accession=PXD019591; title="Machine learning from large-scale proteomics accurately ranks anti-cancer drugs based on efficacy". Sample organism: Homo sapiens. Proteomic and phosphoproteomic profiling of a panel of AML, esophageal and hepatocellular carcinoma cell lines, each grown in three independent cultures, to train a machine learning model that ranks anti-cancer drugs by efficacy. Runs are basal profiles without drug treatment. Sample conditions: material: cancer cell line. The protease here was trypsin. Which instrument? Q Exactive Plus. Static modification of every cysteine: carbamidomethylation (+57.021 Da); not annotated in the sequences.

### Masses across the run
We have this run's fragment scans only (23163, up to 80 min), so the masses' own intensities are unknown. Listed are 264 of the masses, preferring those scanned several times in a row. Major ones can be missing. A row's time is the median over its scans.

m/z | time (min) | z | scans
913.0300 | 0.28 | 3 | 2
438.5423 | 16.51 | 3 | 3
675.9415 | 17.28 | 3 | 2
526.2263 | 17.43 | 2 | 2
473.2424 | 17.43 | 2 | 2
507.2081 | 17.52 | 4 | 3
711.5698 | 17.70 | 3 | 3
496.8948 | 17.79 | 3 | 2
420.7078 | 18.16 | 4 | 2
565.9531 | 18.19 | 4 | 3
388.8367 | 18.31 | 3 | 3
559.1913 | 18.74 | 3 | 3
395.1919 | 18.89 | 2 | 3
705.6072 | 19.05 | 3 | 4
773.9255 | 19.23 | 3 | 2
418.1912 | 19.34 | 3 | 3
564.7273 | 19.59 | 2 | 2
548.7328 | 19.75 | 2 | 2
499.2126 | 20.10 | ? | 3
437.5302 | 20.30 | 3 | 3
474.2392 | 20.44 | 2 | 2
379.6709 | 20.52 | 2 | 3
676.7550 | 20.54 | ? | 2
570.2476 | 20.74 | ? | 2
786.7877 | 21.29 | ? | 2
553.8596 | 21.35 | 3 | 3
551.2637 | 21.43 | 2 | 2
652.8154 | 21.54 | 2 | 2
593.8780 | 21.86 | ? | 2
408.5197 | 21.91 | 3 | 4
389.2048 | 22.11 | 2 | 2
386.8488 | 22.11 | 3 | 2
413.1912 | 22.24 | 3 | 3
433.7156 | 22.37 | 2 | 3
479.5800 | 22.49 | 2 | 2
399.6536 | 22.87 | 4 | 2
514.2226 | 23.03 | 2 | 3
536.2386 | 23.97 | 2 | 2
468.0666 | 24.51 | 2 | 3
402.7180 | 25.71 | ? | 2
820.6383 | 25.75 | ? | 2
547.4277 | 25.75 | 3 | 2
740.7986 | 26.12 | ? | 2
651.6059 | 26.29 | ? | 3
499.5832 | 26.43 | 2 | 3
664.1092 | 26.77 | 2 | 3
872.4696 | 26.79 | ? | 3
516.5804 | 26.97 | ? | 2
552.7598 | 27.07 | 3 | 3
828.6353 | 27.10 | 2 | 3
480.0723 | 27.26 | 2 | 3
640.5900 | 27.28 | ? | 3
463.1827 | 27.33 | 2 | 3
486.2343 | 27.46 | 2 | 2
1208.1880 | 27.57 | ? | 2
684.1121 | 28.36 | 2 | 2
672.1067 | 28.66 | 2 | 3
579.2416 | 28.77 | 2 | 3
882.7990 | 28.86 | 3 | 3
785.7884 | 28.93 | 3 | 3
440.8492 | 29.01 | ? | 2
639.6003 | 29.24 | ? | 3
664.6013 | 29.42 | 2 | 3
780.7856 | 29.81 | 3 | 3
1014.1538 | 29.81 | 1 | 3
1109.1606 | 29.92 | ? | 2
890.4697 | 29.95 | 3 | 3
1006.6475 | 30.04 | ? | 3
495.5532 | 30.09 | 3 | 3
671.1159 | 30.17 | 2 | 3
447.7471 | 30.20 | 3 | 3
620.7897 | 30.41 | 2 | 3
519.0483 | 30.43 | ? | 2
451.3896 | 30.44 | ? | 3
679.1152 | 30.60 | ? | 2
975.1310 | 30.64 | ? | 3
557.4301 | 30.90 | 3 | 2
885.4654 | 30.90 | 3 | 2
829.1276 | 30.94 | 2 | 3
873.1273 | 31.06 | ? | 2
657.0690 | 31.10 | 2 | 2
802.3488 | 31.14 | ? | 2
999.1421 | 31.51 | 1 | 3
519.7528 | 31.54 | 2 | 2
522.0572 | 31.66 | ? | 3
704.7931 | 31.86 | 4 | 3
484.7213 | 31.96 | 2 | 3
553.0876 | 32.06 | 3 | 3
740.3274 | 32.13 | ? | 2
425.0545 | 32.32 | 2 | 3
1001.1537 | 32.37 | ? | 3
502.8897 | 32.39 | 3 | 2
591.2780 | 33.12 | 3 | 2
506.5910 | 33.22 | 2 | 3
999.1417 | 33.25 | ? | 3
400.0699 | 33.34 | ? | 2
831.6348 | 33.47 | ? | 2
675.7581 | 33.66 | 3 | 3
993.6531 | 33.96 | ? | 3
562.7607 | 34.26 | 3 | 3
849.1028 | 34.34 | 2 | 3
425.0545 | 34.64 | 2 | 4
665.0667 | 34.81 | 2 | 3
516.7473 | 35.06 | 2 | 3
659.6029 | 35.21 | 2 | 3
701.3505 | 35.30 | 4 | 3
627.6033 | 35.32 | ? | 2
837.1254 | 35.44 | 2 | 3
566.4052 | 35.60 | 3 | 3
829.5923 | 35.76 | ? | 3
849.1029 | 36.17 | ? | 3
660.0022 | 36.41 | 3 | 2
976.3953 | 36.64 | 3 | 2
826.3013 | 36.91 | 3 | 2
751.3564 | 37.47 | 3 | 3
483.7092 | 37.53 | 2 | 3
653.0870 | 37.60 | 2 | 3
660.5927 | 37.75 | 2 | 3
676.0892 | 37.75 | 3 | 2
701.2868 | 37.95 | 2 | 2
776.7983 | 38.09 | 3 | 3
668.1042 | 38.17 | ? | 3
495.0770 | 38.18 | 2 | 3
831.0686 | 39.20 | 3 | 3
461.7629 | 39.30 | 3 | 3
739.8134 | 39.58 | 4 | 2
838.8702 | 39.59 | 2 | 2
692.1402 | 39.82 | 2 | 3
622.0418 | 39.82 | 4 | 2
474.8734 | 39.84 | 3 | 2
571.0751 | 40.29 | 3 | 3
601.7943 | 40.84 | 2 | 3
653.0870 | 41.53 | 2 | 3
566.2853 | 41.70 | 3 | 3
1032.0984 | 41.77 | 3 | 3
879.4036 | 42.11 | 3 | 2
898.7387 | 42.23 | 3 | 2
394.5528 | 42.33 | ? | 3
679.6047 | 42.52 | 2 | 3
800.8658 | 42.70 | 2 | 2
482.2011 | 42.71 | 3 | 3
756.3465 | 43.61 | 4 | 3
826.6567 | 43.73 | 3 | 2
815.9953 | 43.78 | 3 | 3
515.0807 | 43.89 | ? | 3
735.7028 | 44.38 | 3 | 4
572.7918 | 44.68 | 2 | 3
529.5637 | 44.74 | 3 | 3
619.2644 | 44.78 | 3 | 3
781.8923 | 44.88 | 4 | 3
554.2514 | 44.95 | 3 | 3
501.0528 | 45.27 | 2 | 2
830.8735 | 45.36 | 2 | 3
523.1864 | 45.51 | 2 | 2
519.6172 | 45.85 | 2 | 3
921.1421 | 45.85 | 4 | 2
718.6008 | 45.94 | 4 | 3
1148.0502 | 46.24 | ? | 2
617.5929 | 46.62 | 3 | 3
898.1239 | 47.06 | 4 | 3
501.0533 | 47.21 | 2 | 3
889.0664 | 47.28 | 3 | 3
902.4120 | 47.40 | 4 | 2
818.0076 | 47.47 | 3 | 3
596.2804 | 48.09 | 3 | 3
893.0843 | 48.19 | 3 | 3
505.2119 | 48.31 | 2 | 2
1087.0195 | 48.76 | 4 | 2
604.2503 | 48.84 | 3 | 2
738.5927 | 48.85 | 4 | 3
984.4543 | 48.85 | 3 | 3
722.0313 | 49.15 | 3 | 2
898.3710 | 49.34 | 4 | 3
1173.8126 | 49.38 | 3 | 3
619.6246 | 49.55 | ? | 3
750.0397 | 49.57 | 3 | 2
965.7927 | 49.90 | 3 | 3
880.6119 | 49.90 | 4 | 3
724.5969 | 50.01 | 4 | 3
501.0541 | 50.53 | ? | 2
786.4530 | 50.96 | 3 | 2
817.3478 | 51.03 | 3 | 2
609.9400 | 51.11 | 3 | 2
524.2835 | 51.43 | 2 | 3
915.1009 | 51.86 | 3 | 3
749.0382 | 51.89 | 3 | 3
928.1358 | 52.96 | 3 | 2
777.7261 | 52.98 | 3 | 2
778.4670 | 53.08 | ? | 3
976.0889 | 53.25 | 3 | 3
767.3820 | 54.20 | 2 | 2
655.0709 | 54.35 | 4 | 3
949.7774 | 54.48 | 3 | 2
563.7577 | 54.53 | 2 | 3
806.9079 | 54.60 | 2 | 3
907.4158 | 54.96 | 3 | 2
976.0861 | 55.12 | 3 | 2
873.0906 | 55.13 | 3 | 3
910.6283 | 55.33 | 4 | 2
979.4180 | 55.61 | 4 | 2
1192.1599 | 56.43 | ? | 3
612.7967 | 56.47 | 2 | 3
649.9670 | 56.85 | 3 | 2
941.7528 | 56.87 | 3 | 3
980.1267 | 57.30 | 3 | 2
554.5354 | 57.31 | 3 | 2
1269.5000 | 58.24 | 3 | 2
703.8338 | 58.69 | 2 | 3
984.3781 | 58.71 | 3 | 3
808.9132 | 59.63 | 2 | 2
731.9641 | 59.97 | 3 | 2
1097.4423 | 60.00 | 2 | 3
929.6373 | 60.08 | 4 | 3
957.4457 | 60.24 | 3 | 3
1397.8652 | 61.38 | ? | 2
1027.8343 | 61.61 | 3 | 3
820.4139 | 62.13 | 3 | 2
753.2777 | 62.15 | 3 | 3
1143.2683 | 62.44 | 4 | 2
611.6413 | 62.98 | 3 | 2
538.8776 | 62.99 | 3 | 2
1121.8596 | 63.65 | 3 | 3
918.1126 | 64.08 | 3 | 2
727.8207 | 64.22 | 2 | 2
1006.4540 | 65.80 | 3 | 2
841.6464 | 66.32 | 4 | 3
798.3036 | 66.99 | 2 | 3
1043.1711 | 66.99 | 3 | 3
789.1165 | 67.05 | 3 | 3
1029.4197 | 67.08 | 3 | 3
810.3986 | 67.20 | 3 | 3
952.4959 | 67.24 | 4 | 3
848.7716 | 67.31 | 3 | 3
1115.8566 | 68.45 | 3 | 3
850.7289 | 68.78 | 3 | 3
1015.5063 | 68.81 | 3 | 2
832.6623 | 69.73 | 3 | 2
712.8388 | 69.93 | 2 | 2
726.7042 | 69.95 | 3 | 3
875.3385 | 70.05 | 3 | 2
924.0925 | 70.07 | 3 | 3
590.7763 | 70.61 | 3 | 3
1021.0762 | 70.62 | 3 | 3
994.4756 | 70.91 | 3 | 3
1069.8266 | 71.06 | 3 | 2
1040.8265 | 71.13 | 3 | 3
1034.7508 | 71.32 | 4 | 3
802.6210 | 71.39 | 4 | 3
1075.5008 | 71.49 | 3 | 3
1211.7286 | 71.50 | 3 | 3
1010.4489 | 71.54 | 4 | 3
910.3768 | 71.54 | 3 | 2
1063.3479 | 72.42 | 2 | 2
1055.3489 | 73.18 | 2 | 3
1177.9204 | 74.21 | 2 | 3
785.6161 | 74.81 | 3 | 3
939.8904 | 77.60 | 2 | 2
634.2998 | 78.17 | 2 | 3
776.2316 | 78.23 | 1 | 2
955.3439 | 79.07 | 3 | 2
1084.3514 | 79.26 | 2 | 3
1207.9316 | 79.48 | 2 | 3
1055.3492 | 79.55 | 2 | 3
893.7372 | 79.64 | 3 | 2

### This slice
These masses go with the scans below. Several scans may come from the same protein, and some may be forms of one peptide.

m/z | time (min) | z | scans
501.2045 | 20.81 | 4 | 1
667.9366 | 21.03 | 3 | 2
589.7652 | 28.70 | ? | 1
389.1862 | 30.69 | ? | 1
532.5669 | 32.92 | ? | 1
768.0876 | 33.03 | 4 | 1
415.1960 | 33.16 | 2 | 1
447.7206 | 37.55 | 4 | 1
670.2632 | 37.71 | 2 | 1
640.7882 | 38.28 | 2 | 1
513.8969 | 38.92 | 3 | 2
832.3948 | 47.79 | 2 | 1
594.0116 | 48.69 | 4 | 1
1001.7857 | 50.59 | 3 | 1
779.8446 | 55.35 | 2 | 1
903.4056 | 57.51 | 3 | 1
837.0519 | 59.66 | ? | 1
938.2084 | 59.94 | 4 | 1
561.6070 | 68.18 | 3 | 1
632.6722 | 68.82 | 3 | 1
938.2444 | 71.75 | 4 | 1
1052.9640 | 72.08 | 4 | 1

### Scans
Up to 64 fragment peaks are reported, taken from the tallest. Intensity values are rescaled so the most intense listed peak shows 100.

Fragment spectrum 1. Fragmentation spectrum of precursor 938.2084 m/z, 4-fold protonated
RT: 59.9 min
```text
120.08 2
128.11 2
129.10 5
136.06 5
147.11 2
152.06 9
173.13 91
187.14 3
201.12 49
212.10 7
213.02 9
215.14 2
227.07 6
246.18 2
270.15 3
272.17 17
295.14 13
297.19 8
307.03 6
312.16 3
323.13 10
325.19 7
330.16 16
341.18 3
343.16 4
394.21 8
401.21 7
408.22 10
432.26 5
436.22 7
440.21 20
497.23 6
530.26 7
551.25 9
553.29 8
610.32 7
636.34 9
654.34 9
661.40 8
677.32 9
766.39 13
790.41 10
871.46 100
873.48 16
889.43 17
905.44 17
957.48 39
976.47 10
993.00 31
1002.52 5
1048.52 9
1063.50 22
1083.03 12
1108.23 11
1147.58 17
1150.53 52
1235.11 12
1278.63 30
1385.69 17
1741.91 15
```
Fragment matches: 129.10 is y1-H2O, 147.11 is y1, 173.13 is a2, 187.14 is int IT-CO, 201.12 is b2, 212.10 is int PGG, 215.14 is int IT, 246.18 is y2, 312.16 is b3-H2O, 325.19 is int PGGI, 330.16 is b3, 341.18 is int PDK, 343.16 is int GGID, 432.26 is y3, 440.21 is int PGGID, 553.29 is int PGGIDI, 636.34 is b7-H2O, 654.34 is b7, 661.40 is y5, 766.39 is y13^2+, 871.46 is y15^2+, 873.48 is y7, 957.48 is y17^2+, 993.00 is y18^2+, 1002.52 is y8, 1048.52 is y19-NH3^2+, 1235.11 is y23-H3PO4^2+, 1278.63 is y24-H3PO4^2+, 1385.69 is y26-H3PO4^2+, 1741.91 is y15
Candidate sequences:
#1 SIEPGGIDITLSSS(+79.97)LSQAGDPITEGNKEPDKTWVK | 35%
#2 SIEPGGIDITLSS(+79.97)SLSQAGDPITEGNKEPDKTWVK | 25%
#3 SIEPGGIDITLSSSLS(+79.97)QAGDPITEGNKEPDKTWVK | 25%
Positional isomers that this scan does not fully resolve.
From: Nuclear receptor coactivator 7 (NCOA7, Q8NI08)

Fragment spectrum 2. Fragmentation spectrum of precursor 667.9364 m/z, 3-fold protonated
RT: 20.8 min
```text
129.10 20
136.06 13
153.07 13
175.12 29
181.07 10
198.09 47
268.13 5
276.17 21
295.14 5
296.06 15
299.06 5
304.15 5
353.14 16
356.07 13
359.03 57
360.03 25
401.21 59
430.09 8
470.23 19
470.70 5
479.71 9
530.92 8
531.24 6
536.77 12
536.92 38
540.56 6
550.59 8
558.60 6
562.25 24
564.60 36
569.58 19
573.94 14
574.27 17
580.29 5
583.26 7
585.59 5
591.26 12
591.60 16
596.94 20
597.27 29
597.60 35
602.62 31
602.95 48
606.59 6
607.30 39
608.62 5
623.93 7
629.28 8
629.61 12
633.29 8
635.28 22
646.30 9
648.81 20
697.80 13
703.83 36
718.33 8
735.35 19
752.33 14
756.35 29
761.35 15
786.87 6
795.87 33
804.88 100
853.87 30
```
Fragment matches: 175.12 is y1, 198.09 is b2-H3PO4, 295.14 is b3-H3PO4, 296.06 is b2, 304.15 is y5-H3PO4^2+, 353.14 is y5^2+, 401.21 is y3, 470.23 is y4-H3PO4, 479.71 is b9-H3PO4^2+, 536.77 is y9-H3PO4^2+, 569.58 is y14^3+, 580.29 is y10-H3PO4^2+, 607.30 is y5-H3PO4, 629.28 is y10^2+, 635.28 is prec-H3PO4^3+, 648.81 is y11-H3PO4^2+, 697.80 is y11^2+, 735.35 is y6-H3PO4, 756.35 is y13-H3PO4^2+, 804.88 is y14-H3PO4^2+, 853.87 is y14^2+
Candidate sequences:
#1 NT(+79.97)PSQHSHSIQHS(+79.97)PER | 99%
From: Bcl-2-associated transcription factor 1 (BCLAF1, Q9NYF8)

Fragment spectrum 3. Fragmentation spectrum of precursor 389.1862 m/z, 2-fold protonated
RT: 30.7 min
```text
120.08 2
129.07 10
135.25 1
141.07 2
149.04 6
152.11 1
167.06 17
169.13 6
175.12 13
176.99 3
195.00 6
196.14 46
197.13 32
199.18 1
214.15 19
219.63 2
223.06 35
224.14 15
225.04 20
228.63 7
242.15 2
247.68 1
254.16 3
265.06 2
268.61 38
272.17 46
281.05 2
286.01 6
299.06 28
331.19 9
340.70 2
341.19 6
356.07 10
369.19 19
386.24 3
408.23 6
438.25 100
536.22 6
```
Fragment matches: none
Candidate sequences: not identified

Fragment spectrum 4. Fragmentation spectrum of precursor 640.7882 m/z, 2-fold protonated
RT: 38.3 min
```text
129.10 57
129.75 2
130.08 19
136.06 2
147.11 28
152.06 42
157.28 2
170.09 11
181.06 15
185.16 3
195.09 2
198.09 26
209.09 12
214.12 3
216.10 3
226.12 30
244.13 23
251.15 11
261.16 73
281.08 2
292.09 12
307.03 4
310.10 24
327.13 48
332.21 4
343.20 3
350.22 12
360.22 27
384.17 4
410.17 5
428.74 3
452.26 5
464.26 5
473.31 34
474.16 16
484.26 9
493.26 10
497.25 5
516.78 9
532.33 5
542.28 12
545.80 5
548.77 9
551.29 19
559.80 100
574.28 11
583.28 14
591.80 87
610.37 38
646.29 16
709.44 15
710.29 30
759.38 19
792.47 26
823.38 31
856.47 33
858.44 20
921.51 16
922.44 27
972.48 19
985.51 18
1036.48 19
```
Fragment matches: 129.10 is y1-H2O, 130.08 is y1-NH3, 147.11 is y1, 198.09 is b2-H3PO4, 214.12 is int VN, 244.13 is y2-NH3, 251.15 is int HL, 261.16 is y2, 327.13 is b3-H3PO4, 343.20 is y3-NH3, 350.22 is int VHL, 360.22 is y3, 384.17 is int M(+15.99)VH, 428.74 is y7^2+, 464.26 is int HLVN, 473.31 is y4, 474.16 is b4-H3PO4, 484.26 is y8-H2O^2+, 493.26 is y8^2+, 497.25 is int M(+15.99)VHL, 548.77 is y9-NH3^2+, 591.80 is prec-H3PO4^2+, 610.37 is y5, 709.44 is y6, 710.29 is b6-H3PO4, 792.47 is y7-CH4SO, 823.38 is b7-H3PO4, 856.47 is y7, 921.51 is y8-CH4SO, 922.44 is b8-H3PO4, 985.51 is y8, 1036.48 is b9-H3PO4
Candidate sequences:
#1 S(+79.97)QEM(+15.99)VHLVNK | 99%
From: CD44 antigen (CD44, P16070)

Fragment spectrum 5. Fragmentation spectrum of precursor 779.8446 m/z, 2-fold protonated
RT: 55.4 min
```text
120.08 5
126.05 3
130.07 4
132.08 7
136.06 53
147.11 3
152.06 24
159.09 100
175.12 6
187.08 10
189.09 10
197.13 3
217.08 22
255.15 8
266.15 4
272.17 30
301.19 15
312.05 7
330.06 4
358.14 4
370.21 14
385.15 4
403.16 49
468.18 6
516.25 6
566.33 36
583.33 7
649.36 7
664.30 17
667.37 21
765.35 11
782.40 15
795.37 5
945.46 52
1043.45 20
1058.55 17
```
Fragment matches: 147.11 is y1, 159.09 is W immonium, 189.09 is a2, 197.13 is int PV, 217.08 is b2, 301.19 is y3, 370.21 is y4-H3PO4, 385.15 is b3-H2O, 403.16 is b3, 468.18 is y4, 516.25 is b4, 566.33 is y6-H3PO4, 664.30 is y6, 667.37 is y7-H3PO4, 765.35 is y7, 782.40 is y8-H3PO4, 945.46 is y9-H3PO4, 1043.45 is y9, 1058.55 is y10-H3PO4
Candidate sequences:
#1 SEWIYDTPVS(+79.97)PGK | 99%
From: Cas scaffolding protein family member 4 (CASS4, Q9NQ75)

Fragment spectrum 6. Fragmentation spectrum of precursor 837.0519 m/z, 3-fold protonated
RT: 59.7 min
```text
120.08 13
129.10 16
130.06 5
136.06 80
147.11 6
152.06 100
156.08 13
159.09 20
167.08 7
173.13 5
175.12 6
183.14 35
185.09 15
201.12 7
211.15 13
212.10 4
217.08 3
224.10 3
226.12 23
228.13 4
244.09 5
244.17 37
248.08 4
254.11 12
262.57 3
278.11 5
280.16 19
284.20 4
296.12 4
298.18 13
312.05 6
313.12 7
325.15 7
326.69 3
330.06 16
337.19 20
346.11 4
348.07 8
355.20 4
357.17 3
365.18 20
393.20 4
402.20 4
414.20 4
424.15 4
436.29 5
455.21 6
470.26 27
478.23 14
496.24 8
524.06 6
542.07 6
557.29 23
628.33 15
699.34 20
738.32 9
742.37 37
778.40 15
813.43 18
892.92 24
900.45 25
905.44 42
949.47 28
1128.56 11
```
Fragment matches: 129.10 is y1-H2O, 147.11 is y1, 173.13 is a2, 201.12 is b2, 244.17 is y2, 280.16 is int PSL-H2O, 298.18 is int PSL, 355.20 is y3-H2O, 357.17 is int QDL, 455.21 is int PIED, 470.26 is y4, 496.24 is b5-H2O, 557.29 is y5, 628.33 is y6, 742.37 is y7, 892.92 is y16-H3PO4^2+, 905.44 is y8, 949.47 is y17-H3PO4^2+
Candidate sequences:
#1 LSEPSLPIEDS(+79.97)QDLYNASPEPK | 85%
From: Claspin (CLSPN, Q9HAW4)

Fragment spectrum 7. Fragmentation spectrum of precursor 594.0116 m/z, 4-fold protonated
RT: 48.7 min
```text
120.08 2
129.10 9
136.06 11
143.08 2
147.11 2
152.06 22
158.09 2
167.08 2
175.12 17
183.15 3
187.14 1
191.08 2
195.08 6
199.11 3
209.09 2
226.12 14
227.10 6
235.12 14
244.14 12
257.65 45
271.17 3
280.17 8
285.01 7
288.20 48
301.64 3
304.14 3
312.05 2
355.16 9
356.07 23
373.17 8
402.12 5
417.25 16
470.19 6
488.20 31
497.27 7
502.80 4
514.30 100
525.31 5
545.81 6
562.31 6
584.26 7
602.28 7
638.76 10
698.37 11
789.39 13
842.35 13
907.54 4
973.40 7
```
Fragment matches: 158.09 is y1-NH3, 175.12 is y1, 226.12 is b2-H2O, 227.10 is b2-NH3, 235.12 is int PH, 257.65 is y4^2+, 271.17 is y2-NH3, 288.20 is y2, 355.16 is b3-H2O, 373.17 is b3, 402.12 is int PHS(+79.97), 417.25 is y3, 470.19 is b4-H2O, 488.20 is b4, 497.27 is y4-NH3, 514.30 is y4, 638.76 is b11-H3PO4^2+, 789.39 is y7, 842.35 is b7, 973.40 is b8
Candidate sequences:
#1 DKEDPQEMPHS(+79.97)PLGSMPEIR | 99%
From: Sp110 nuclear body protein (SP110, Q9HB58)

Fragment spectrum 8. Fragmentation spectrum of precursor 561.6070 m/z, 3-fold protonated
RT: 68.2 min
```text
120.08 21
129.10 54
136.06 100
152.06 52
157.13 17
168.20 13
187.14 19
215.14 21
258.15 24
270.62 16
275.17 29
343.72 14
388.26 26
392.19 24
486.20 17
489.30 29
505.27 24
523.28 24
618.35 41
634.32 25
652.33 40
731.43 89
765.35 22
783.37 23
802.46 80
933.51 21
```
Fragment matches: 129.10 is y1-H2O, 258.15 is y2-NH3, 275.17 is y2, 388.26 is y3, 489.30 is y4, 523.28 is b6-H3PO4, 618.35 is y5, 652.33 is b7-H3PO4, 731.43 is y6, 783.37 is b8-H3PO4, 802.46 is y7, 933.51 is y8
Candidate sequences:
#1 AS(+79.97)PATIEMAIETLQK | 80%
#2 ASPAT(+79.97)IEMAIETLQK | 15%
Positional isomers that this scan does not fully resolve.
From: Transcription factor RFX3 (RFX3, P48380)

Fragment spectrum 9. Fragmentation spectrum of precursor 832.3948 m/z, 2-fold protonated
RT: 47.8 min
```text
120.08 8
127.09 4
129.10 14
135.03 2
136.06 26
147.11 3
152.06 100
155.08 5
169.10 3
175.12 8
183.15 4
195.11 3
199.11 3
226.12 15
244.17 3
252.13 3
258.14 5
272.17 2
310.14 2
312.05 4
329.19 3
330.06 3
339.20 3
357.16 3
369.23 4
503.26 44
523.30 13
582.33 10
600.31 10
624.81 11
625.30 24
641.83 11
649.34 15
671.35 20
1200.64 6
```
Fragment matches: none
Candidate sequences: none found

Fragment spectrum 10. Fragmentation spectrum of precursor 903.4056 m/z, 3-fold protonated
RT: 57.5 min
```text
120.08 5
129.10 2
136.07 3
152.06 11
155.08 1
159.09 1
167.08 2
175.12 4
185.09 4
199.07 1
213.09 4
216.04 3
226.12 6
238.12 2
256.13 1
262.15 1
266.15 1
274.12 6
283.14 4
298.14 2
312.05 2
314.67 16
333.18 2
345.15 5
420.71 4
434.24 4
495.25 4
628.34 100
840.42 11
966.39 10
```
Fragment matches: 120.08 is F immonium, 155.08 is int GP, 159.09 is W immonium, 175.12 is y1, 185.09 is int PD-CO, 213.09 is int PD, 216.04 is Y(ph) immonium, 226.12 is int PQ, 266.15 is y5^2+, 274.12 is b2, 283.14 is int GPQ, 314.67 is y6^2+, 333.18 is y3, 345.15 is b3, 420.71 is y8^2+, 434.24 is y4, 495.25 is int PPTAQ, 628.34 is y6, 840.42 is y8
Candidate sequences:
#1 SWAEGPQPPTAQVY(+79.97)EFPDPPTSAR | 60%
#2 SWAEGPQPPT(+79.97)AQVYEFPDPPTSAR | 25%
Positional isomers that this scan does not fully resolve.
From: Cas scaffolding protein family member 4 (CASS4, Q9NQ75)

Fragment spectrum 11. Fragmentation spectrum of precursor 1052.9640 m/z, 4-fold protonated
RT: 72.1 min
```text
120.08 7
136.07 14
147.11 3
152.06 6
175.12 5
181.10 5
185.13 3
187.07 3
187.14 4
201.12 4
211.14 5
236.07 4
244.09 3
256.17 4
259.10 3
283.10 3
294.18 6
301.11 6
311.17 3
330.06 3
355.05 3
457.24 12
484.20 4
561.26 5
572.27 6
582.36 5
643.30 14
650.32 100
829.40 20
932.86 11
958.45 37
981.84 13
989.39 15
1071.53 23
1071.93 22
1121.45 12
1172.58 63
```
Fragment matches: 120.08 is F immonium, 147.11 is y1, 187.07 is int GE, 201.12 is int VT, 244.09 is b2, 283.10 is b3-H2O, 294.18 is y2, 301.11 is b3, 457.24 is y3, 572.27 is y4, 643.30 is y5, 829.40 is y7, 958.45 is y8, 981.84 is b17-H2O^2+, 1071.53 is y9, 1071.93 is b19-H3PO4^2+, 1172.58 is y10
Candidate sequences:
#1 DQGSRHDSEQDNS(+79.97)DNNTIFVQGLGENVTIESVADYFK | 30%
#2 DQGSRHDS(+79.97)EQDNSDNNTIFVQGLGENVTIESVADYFK | 20%
#3 DQGS(+79.97)RHDSEQDNSDNNTIFVQGLGENVTIESVADYFK | 20%
#4 DQGSRHDSEQDNSDNNT(+79.97)IFVQGLGENVTIESVADYFK | 20%
Positional isomers that this scan does not fully resolve.
From: RNA-binding protein FUS (FUS, P35637)

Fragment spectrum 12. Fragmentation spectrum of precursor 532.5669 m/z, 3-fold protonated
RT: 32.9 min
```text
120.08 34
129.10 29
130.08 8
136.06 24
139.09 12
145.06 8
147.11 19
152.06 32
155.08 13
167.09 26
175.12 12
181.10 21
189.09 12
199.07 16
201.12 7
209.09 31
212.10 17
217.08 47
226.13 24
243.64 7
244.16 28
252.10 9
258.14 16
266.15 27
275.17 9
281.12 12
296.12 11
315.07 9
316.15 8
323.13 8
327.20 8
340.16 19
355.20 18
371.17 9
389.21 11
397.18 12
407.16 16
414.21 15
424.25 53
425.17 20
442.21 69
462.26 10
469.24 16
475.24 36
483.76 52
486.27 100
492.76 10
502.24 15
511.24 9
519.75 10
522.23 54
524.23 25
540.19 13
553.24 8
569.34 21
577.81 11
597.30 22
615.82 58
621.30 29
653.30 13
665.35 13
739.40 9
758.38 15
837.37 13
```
Fragment matches: 120.08 is F immonium, 129.10 is y1-H2O, 130.08 is y1-NH3, 147.11 is y1, 212.10 is int PGG, 243.64 is y4^2+, 258.14 is y2-NH3, 275.17 is y2, 315.07 is b2, 340.16 is int QPN, 371.17 is b4-H3PO4, 389.21 is y3, 442.21 is b5-H3PO4, 469.24 is y4-NH3, 486.27 is y4, 519.75 is y11-H2O^2+, 540.19 is b5, 597.30 is y5-NH3, 653.30 is b8-H3PO4, 758.38 is y7
Candidate sequences:
#1 FS(+79.97)PGAPGGSGSQPNQK | 98%
From: Zyxin (ZYX, Q15942)

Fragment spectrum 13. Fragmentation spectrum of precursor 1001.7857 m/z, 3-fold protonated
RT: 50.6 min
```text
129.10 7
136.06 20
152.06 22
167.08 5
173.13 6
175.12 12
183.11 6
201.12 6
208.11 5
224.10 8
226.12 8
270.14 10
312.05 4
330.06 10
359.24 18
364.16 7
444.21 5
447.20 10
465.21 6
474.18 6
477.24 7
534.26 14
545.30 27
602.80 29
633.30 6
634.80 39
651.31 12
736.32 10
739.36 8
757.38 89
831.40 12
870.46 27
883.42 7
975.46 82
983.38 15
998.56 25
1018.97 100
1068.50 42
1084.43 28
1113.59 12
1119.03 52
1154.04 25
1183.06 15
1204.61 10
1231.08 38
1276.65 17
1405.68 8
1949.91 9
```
Fragment matches: 173.13 is a2, 175.12 is y1, 183.11 is b2-H2O, 201.12 is b2, 226.12 is int PGA, 270.14 is b3-H2O, 359.24 is y3, 444.21 is b5-H3PO4, 474.18 is int PSSSD, 545.30 is y5, 739.36 is y7-H2O, 757.38 is y7, 870.46 is y8, 883.42 is y16^2+, 975.46 is y18^2+, 998.56 is y9, 1018.97 is y19^2+, 1068.50 is y20^2+, 1113.59 is y10, 1119.03 is y21^2+, 1183.06 is y23^2+, 1276.65 is y11, 1405.68 is y12, 1949.91 is y18
Candidate sequences:
#1 LSSSS(+79.97)PGATVSPSSSDAEYDKLPDADLAR | 60%
#2 LSSS(+79.97)SPGATVSPSSSDAEYDKLPDADLAR | 15%
#3 LSS(+79.97)SSPGATVSPSSSDAEYDKLPDADLAR | 15%
Positional isomers that this scan does not fully resolve.
From: Nuclear receptor coactivator 7 (NCOA7, Q8NI08)

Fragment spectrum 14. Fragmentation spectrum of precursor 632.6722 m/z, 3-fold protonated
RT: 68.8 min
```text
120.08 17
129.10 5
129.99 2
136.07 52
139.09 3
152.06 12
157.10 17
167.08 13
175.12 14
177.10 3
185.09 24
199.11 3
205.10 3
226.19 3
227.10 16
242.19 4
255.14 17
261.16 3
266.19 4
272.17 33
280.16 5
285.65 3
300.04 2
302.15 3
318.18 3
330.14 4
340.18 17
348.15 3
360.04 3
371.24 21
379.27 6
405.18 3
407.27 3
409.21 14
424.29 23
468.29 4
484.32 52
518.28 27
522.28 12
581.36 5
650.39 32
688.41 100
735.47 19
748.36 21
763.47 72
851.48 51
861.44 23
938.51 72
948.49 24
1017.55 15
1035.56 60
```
Fragment matches: 120.08 is F immonium, 136.07 is Y immonium, 157.10 is int PS-CO, 167.08 is int PS-H2O, 175.12 is y1, 185.09 is int PS, 199.11 is int PE-CO, 205.10 is b3^2+, 227.10 is int PE, 242.19 is b2, 255.14 is y2-NH3, 261.16 is int FL, 272.17 is y2, 318.18 is int GFL, 330.14 is int PSY-H2O, 340.18 is int LPE, 348.15 is int PSY, 371.24 is y3, 405.18 is int PSYG, 424.29 is b4-H3PO4, 484.32 is y4, 518.28 is y9^2+, 650.39 is b6-H3PO4, 688.41 is y6, 748.36 is b6, 763.47 is b7-H3PO4, 851.48 is y7, 861.44 is b7, 938.51 is y8, 1017.55 is y9-H2O, 1035.56 is y9
Candidate sequences:
#1 KLS(+79.97)LPEIPSYGFLVPR | 99%
From: Cas scaffolding protein family member 4 (CASS4, Q9NQ75)

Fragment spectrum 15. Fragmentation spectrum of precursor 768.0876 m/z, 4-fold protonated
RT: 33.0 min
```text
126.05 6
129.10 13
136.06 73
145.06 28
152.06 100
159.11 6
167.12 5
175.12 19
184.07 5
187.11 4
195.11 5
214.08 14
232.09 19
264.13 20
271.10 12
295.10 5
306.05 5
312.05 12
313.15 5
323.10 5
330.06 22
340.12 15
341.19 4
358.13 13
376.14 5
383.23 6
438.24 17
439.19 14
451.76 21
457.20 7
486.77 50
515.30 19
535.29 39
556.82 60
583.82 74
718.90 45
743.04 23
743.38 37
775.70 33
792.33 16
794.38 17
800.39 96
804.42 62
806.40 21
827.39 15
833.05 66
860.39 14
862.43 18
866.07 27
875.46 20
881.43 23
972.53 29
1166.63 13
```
Fragment matches: 145.06 is b2, 175.12 is y1, 214.08 is b3-H2O, 232.09 is b3, 271.10 is b4-H2O, 313.15 is int PSQ, 341.19 is int PSR, 358.13 is b5-H2O, 376.14 is b5, 383.23 is y6^2+, 451.76 is y7^2+, 457.20 is b6-H2O, 515.30 is y4, 556.82 is y9^2+, 804.42 is y14-H2O^2+
Candidate sequences:
#1 SGSGSVGN(+0.98)GSSRY(+79.97)S(+79.97)PSQNSPIHHIPSRR | 45%
#2 SGSGSVGNGSSRYS(+79.97)PSQNS(+79.97)PIHHIPSRR at M+1 | 15%
#3 SGSGSVGNGSSRYS(+79.97)PS(+79.97)QNSPIHHIPSRR at M+1 | 5%
#4 SGSGSVGNGSSRY(+79.97)S(+79.97)PSQN(+0.98)SPIHHIPSRR | 5%
From: Bcl-2-associated transcription factor 1 (BCLAF1, Q9NYF8), if the peptide is right

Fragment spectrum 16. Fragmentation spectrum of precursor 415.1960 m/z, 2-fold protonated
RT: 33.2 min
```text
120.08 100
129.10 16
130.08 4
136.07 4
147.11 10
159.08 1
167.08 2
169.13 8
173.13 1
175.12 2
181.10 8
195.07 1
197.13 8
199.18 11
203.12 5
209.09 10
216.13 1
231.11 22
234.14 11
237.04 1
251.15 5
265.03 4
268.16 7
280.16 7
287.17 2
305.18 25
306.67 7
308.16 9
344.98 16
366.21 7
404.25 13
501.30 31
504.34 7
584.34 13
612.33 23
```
Fragment matches: 120.08 is F immonium, 129.10 is y1-H2O, 130.08 is y1-NH3, 147.11 is y1, 159.08 is int AS, 169.13 is int PV-CO, 197.13 is int PV, 216.13 is y2-H2O, 231.11 is b2-H3PO4, 234.14 is y2, 251.15 is y5^2+, 268.16 is int PVA, 287.17 is y3-H2O, 305.18 is y3, 366.21 is prec-H3PO4^2+, 404.25 is y4, 501.30 is y5, 584.34 is y6-H3PO4
Candidate sequences:
#1 FT(+79.97)PVASK | 99%
From: Zyxin (ZYX, Q15942)

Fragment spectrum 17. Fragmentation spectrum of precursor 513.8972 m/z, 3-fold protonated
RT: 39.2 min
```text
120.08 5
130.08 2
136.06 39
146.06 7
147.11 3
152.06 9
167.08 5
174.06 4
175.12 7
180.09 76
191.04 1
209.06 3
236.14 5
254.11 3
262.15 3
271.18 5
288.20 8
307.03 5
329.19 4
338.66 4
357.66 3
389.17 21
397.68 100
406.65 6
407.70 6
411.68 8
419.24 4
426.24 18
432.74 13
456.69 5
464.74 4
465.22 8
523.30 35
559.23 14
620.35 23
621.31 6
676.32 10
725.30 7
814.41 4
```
Fragment matches: none
Candidate sequences: none found

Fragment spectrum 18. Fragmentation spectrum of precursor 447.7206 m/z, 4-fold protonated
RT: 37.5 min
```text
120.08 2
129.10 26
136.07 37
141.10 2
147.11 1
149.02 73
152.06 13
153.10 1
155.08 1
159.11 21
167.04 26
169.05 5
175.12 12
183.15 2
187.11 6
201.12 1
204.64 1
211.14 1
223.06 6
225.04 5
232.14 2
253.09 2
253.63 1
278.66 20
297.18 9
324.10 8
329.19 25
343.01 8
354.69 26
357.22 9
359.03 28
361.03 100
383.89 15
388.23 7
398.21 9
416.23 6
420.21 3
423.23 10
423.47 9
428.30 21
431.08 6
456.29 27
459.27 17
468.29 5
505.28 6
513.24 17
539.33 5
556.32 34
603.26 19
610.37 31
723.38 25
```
Fragment matches: none
Candidate sequences: no reliable match

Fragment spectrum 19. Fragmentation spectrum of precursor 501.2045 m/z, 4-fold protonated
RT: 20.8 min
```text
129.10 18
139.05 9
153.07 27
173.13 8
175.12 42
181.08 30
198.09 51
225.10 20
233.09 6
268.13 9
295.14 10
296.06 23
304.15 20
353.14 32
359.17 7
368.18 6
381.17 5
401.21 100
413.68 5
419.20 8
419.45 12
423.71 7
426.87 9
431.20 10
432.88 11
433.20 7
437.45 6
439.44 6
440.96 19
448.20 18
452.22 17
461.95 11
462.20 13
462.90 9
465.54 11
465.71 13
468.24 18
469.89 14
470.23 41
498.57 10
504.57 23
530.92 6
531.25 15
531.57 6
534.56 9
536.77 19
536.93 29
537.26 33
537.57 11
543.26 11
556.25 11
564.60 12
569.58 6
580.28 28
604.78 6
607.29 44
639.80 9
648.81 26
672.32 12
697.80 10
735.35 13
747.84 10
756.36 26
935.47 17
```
Same neutral mass as scan 2, at another charge and at about the same time. Shared peaks include that scan's b2, y1, y3, y5^2+, y11^2+ and y14^3+.
Fragment matches: 175.12 is y1, 198.09 is b2-H3PO4, 225.10 is int HS, 295.14 is b3-H3PO4, 296.06 is b2, 304.15 is y5-H3PO4^2+, 353.14 is y5^2+, 368.18 is y6-H3PO4^2+, 401.21 is y3, 465.54 is y11^3+, 468.24 is y8-H3PO4^2+, 470.23 is y4-H3PO4, 536.77 is y9-H3PO4^2+, 569.58 is y14^3+, 580.28 is y10-H3PO4^2+, 607.29 is y5-H3PO4, 648.81 is y11-H3PO4^2+, 697.80 is y11^2+, 735.35 is y6-H3PO4, 756.36 is y13-H3PO4^2+, 935.47 is y8-H3PO4
Candidate sequences:
#1 NT(+79.97)PSQHSHSIQHS(+79.97)PER | 99%
From: Bcl-2-associated transcription factor 1 (BCLAF1, Q9NYF8)

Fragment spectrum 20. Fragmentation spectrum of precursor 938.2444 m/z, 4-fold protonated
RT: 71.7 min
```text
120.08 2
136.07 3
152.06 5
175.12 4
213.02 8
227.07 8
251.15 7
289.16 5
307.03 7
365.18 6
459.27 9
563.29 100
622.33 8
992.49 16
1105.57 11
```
Fragment matches: 175.12 is y1, 251.15 is b2, 289.16 is y2, 459.27 is y4, 622.33 is y5, 992.49 is y8, 1105.57 is y9
Candidate sequences:
#1 LHPGLVSTPIS(+79.97)PQLVNQQLVMAQLLNQQYAVNR | 30%
#2 LHPGLVST(+79.97)PISPQLVNQQLVMAQLLNQQYAVNR | 15%
#3 LHPGLVS(+79.97)TPISPQLVNQQLVMAQLLNQQYAVNR | 10%
Positional isomers that this scan does not fully resolve.
From: DNA-binding protein SATB1 (SATB1, Q01826), if the peptide is right

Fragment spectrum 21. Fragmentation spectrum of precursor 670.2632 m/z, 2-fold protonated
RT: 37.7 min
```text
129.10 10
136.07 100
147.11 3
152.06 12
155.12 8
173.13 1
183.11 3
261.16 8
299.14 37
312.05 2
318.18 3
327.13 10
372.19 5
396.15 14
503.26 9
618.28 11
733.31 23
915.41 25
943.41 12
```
Fragment matches: 129.10 is y1-H2O, 136.07 is Y immonium, 147.11 is y1, 261.16 is y2, 299.14 is a2, 327.13 is b2, 372.19 is y3-NH3, 396.15 is b3-H3PO4, 503.26 is y4, 618.28 is y5, 733.31 is y6, 915.41 is y8-H3PO4
Candidate sequences:
#1 YYS(+79.97)IDDNQNK | 99%
From: Nuclear receptor coactivator 7 (NCOA7, Q8NI08)

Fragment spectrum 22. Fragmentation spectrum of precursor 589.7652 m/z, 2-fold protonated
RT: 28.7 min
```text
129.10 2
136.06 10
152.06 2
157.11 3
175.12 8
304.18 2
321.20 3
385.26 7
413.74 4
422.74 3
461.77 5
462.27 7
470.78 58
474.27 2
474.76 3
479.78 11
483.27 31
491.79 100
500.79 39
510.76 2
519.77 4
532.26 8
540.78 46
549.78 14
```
Fragment matches: 157.11 is y1-H2O, 175.12 is y1, 304.18 is b2, 385.26 is y3, 540.78 is prec-H3PO4^2+
Candidate sequences:
#1 RFS(+79.97)RS(+79.97)PIR | 90%
From: Protein SON (SON, P18583)

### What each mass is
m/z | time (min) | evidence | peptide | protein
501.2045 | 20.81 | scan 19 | NT(+79.97)PSQHSHSIQHS(+79.97)PER | BCLAF1
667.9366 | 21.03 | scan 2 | NT(+79.97)PSQHSHSIQHS(+79.97)PER | BCLAF1
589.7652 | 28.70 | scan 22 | RFS(+79.97)RS(+79.97)PIR | SON
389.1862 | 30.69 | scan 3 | unknown | -
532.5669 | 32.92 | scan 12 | FS(+79.97)PGAPGGSGSQPNQK | ZYX
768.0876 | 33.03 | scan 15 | SGSGSVGN(+0.98)GSSRY(+79.97)S(+79.97)PSQNSPIHHIPSRR (only a guess) | BCLAF1, if the peptide is right
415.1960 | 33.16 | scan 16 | FT(+79.97)PVASK | ZYX
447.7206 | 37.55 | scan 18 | unknown | -
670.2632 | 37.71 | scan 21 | YYS(+79.97)IDDNQNK | NCOA7
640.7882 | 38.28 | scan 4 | S(+79.97)QEM(+15.99)VHLVNK | CD44
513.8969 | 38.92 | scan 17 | unknown | -
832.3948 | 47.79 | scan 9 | unknown | -
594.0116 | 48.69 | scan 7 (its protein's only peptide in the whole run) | DKEDPQEMPHS(+79.97)PLGSMPEIR | SP110 (rests on one peptide)
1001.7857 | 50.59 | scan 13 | LSSSS(+79.97)PGATVSPSSSDAEYDKLPDADLAR (site uncertain) | NCOA7
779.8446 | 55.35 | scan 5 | SEWIYDTPVS(+79.97)PGK | CASS4
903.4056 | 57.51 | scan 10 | SWAEGPQPPTAQVY(+79.97)EFPDPPTSAR (site uncertain) | CASS4
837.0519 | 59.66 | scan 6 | LSEPSLPIEDS(+79.97)QDLYNASPEPK | CLSPN
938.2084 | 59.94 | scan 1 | SIEPGGIDITLSSS(+79.97)LSQAGDPITEGNKEPDKTWVK (site uncertain) | NCOA7
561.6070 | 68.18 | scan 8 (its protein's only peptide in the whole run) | AS(+79.97)PATIEMAIETLQK (site uncertain) | RFX3 (rests on one peptide)
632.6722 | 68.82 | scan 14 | KLS(+79.97)LPEIPSYGFLVPR | CASS4
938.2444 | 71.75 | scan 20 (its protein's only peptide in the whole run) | LHPGLVSTPIS(+79.97)PQLVNQQLVMAQLLNQQYAVNR (only a guess) | SATB1, if the peptide is right (rests on one peptide)
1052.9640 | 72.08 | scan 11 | DQGSRHDSEQDNS(+79.97)DNNTIFVQGLGENVTIESVADYFK (site uncertain) | FUS

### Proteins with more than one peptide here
- Scans 1, 13 and 21: 3 peptides of Nuclear receptor coactivator 7 (NCOA7, Q8NI08). These scans cover residues 87-96, 169-197 and 550-584 of its 942 residues.
- Scans 5, 10 and 14: 3 peptides of Cas scaffolding protein family member 4 (CASS4, Q9NQ75). These scans cover residues 118-141, 240-252 and 303-318 of its 786 residues.
- Scans 12 and 16: 2 peptides of Zyxin (ZYX, Q15942). These scans cover residues 273-295 of its 572 residues.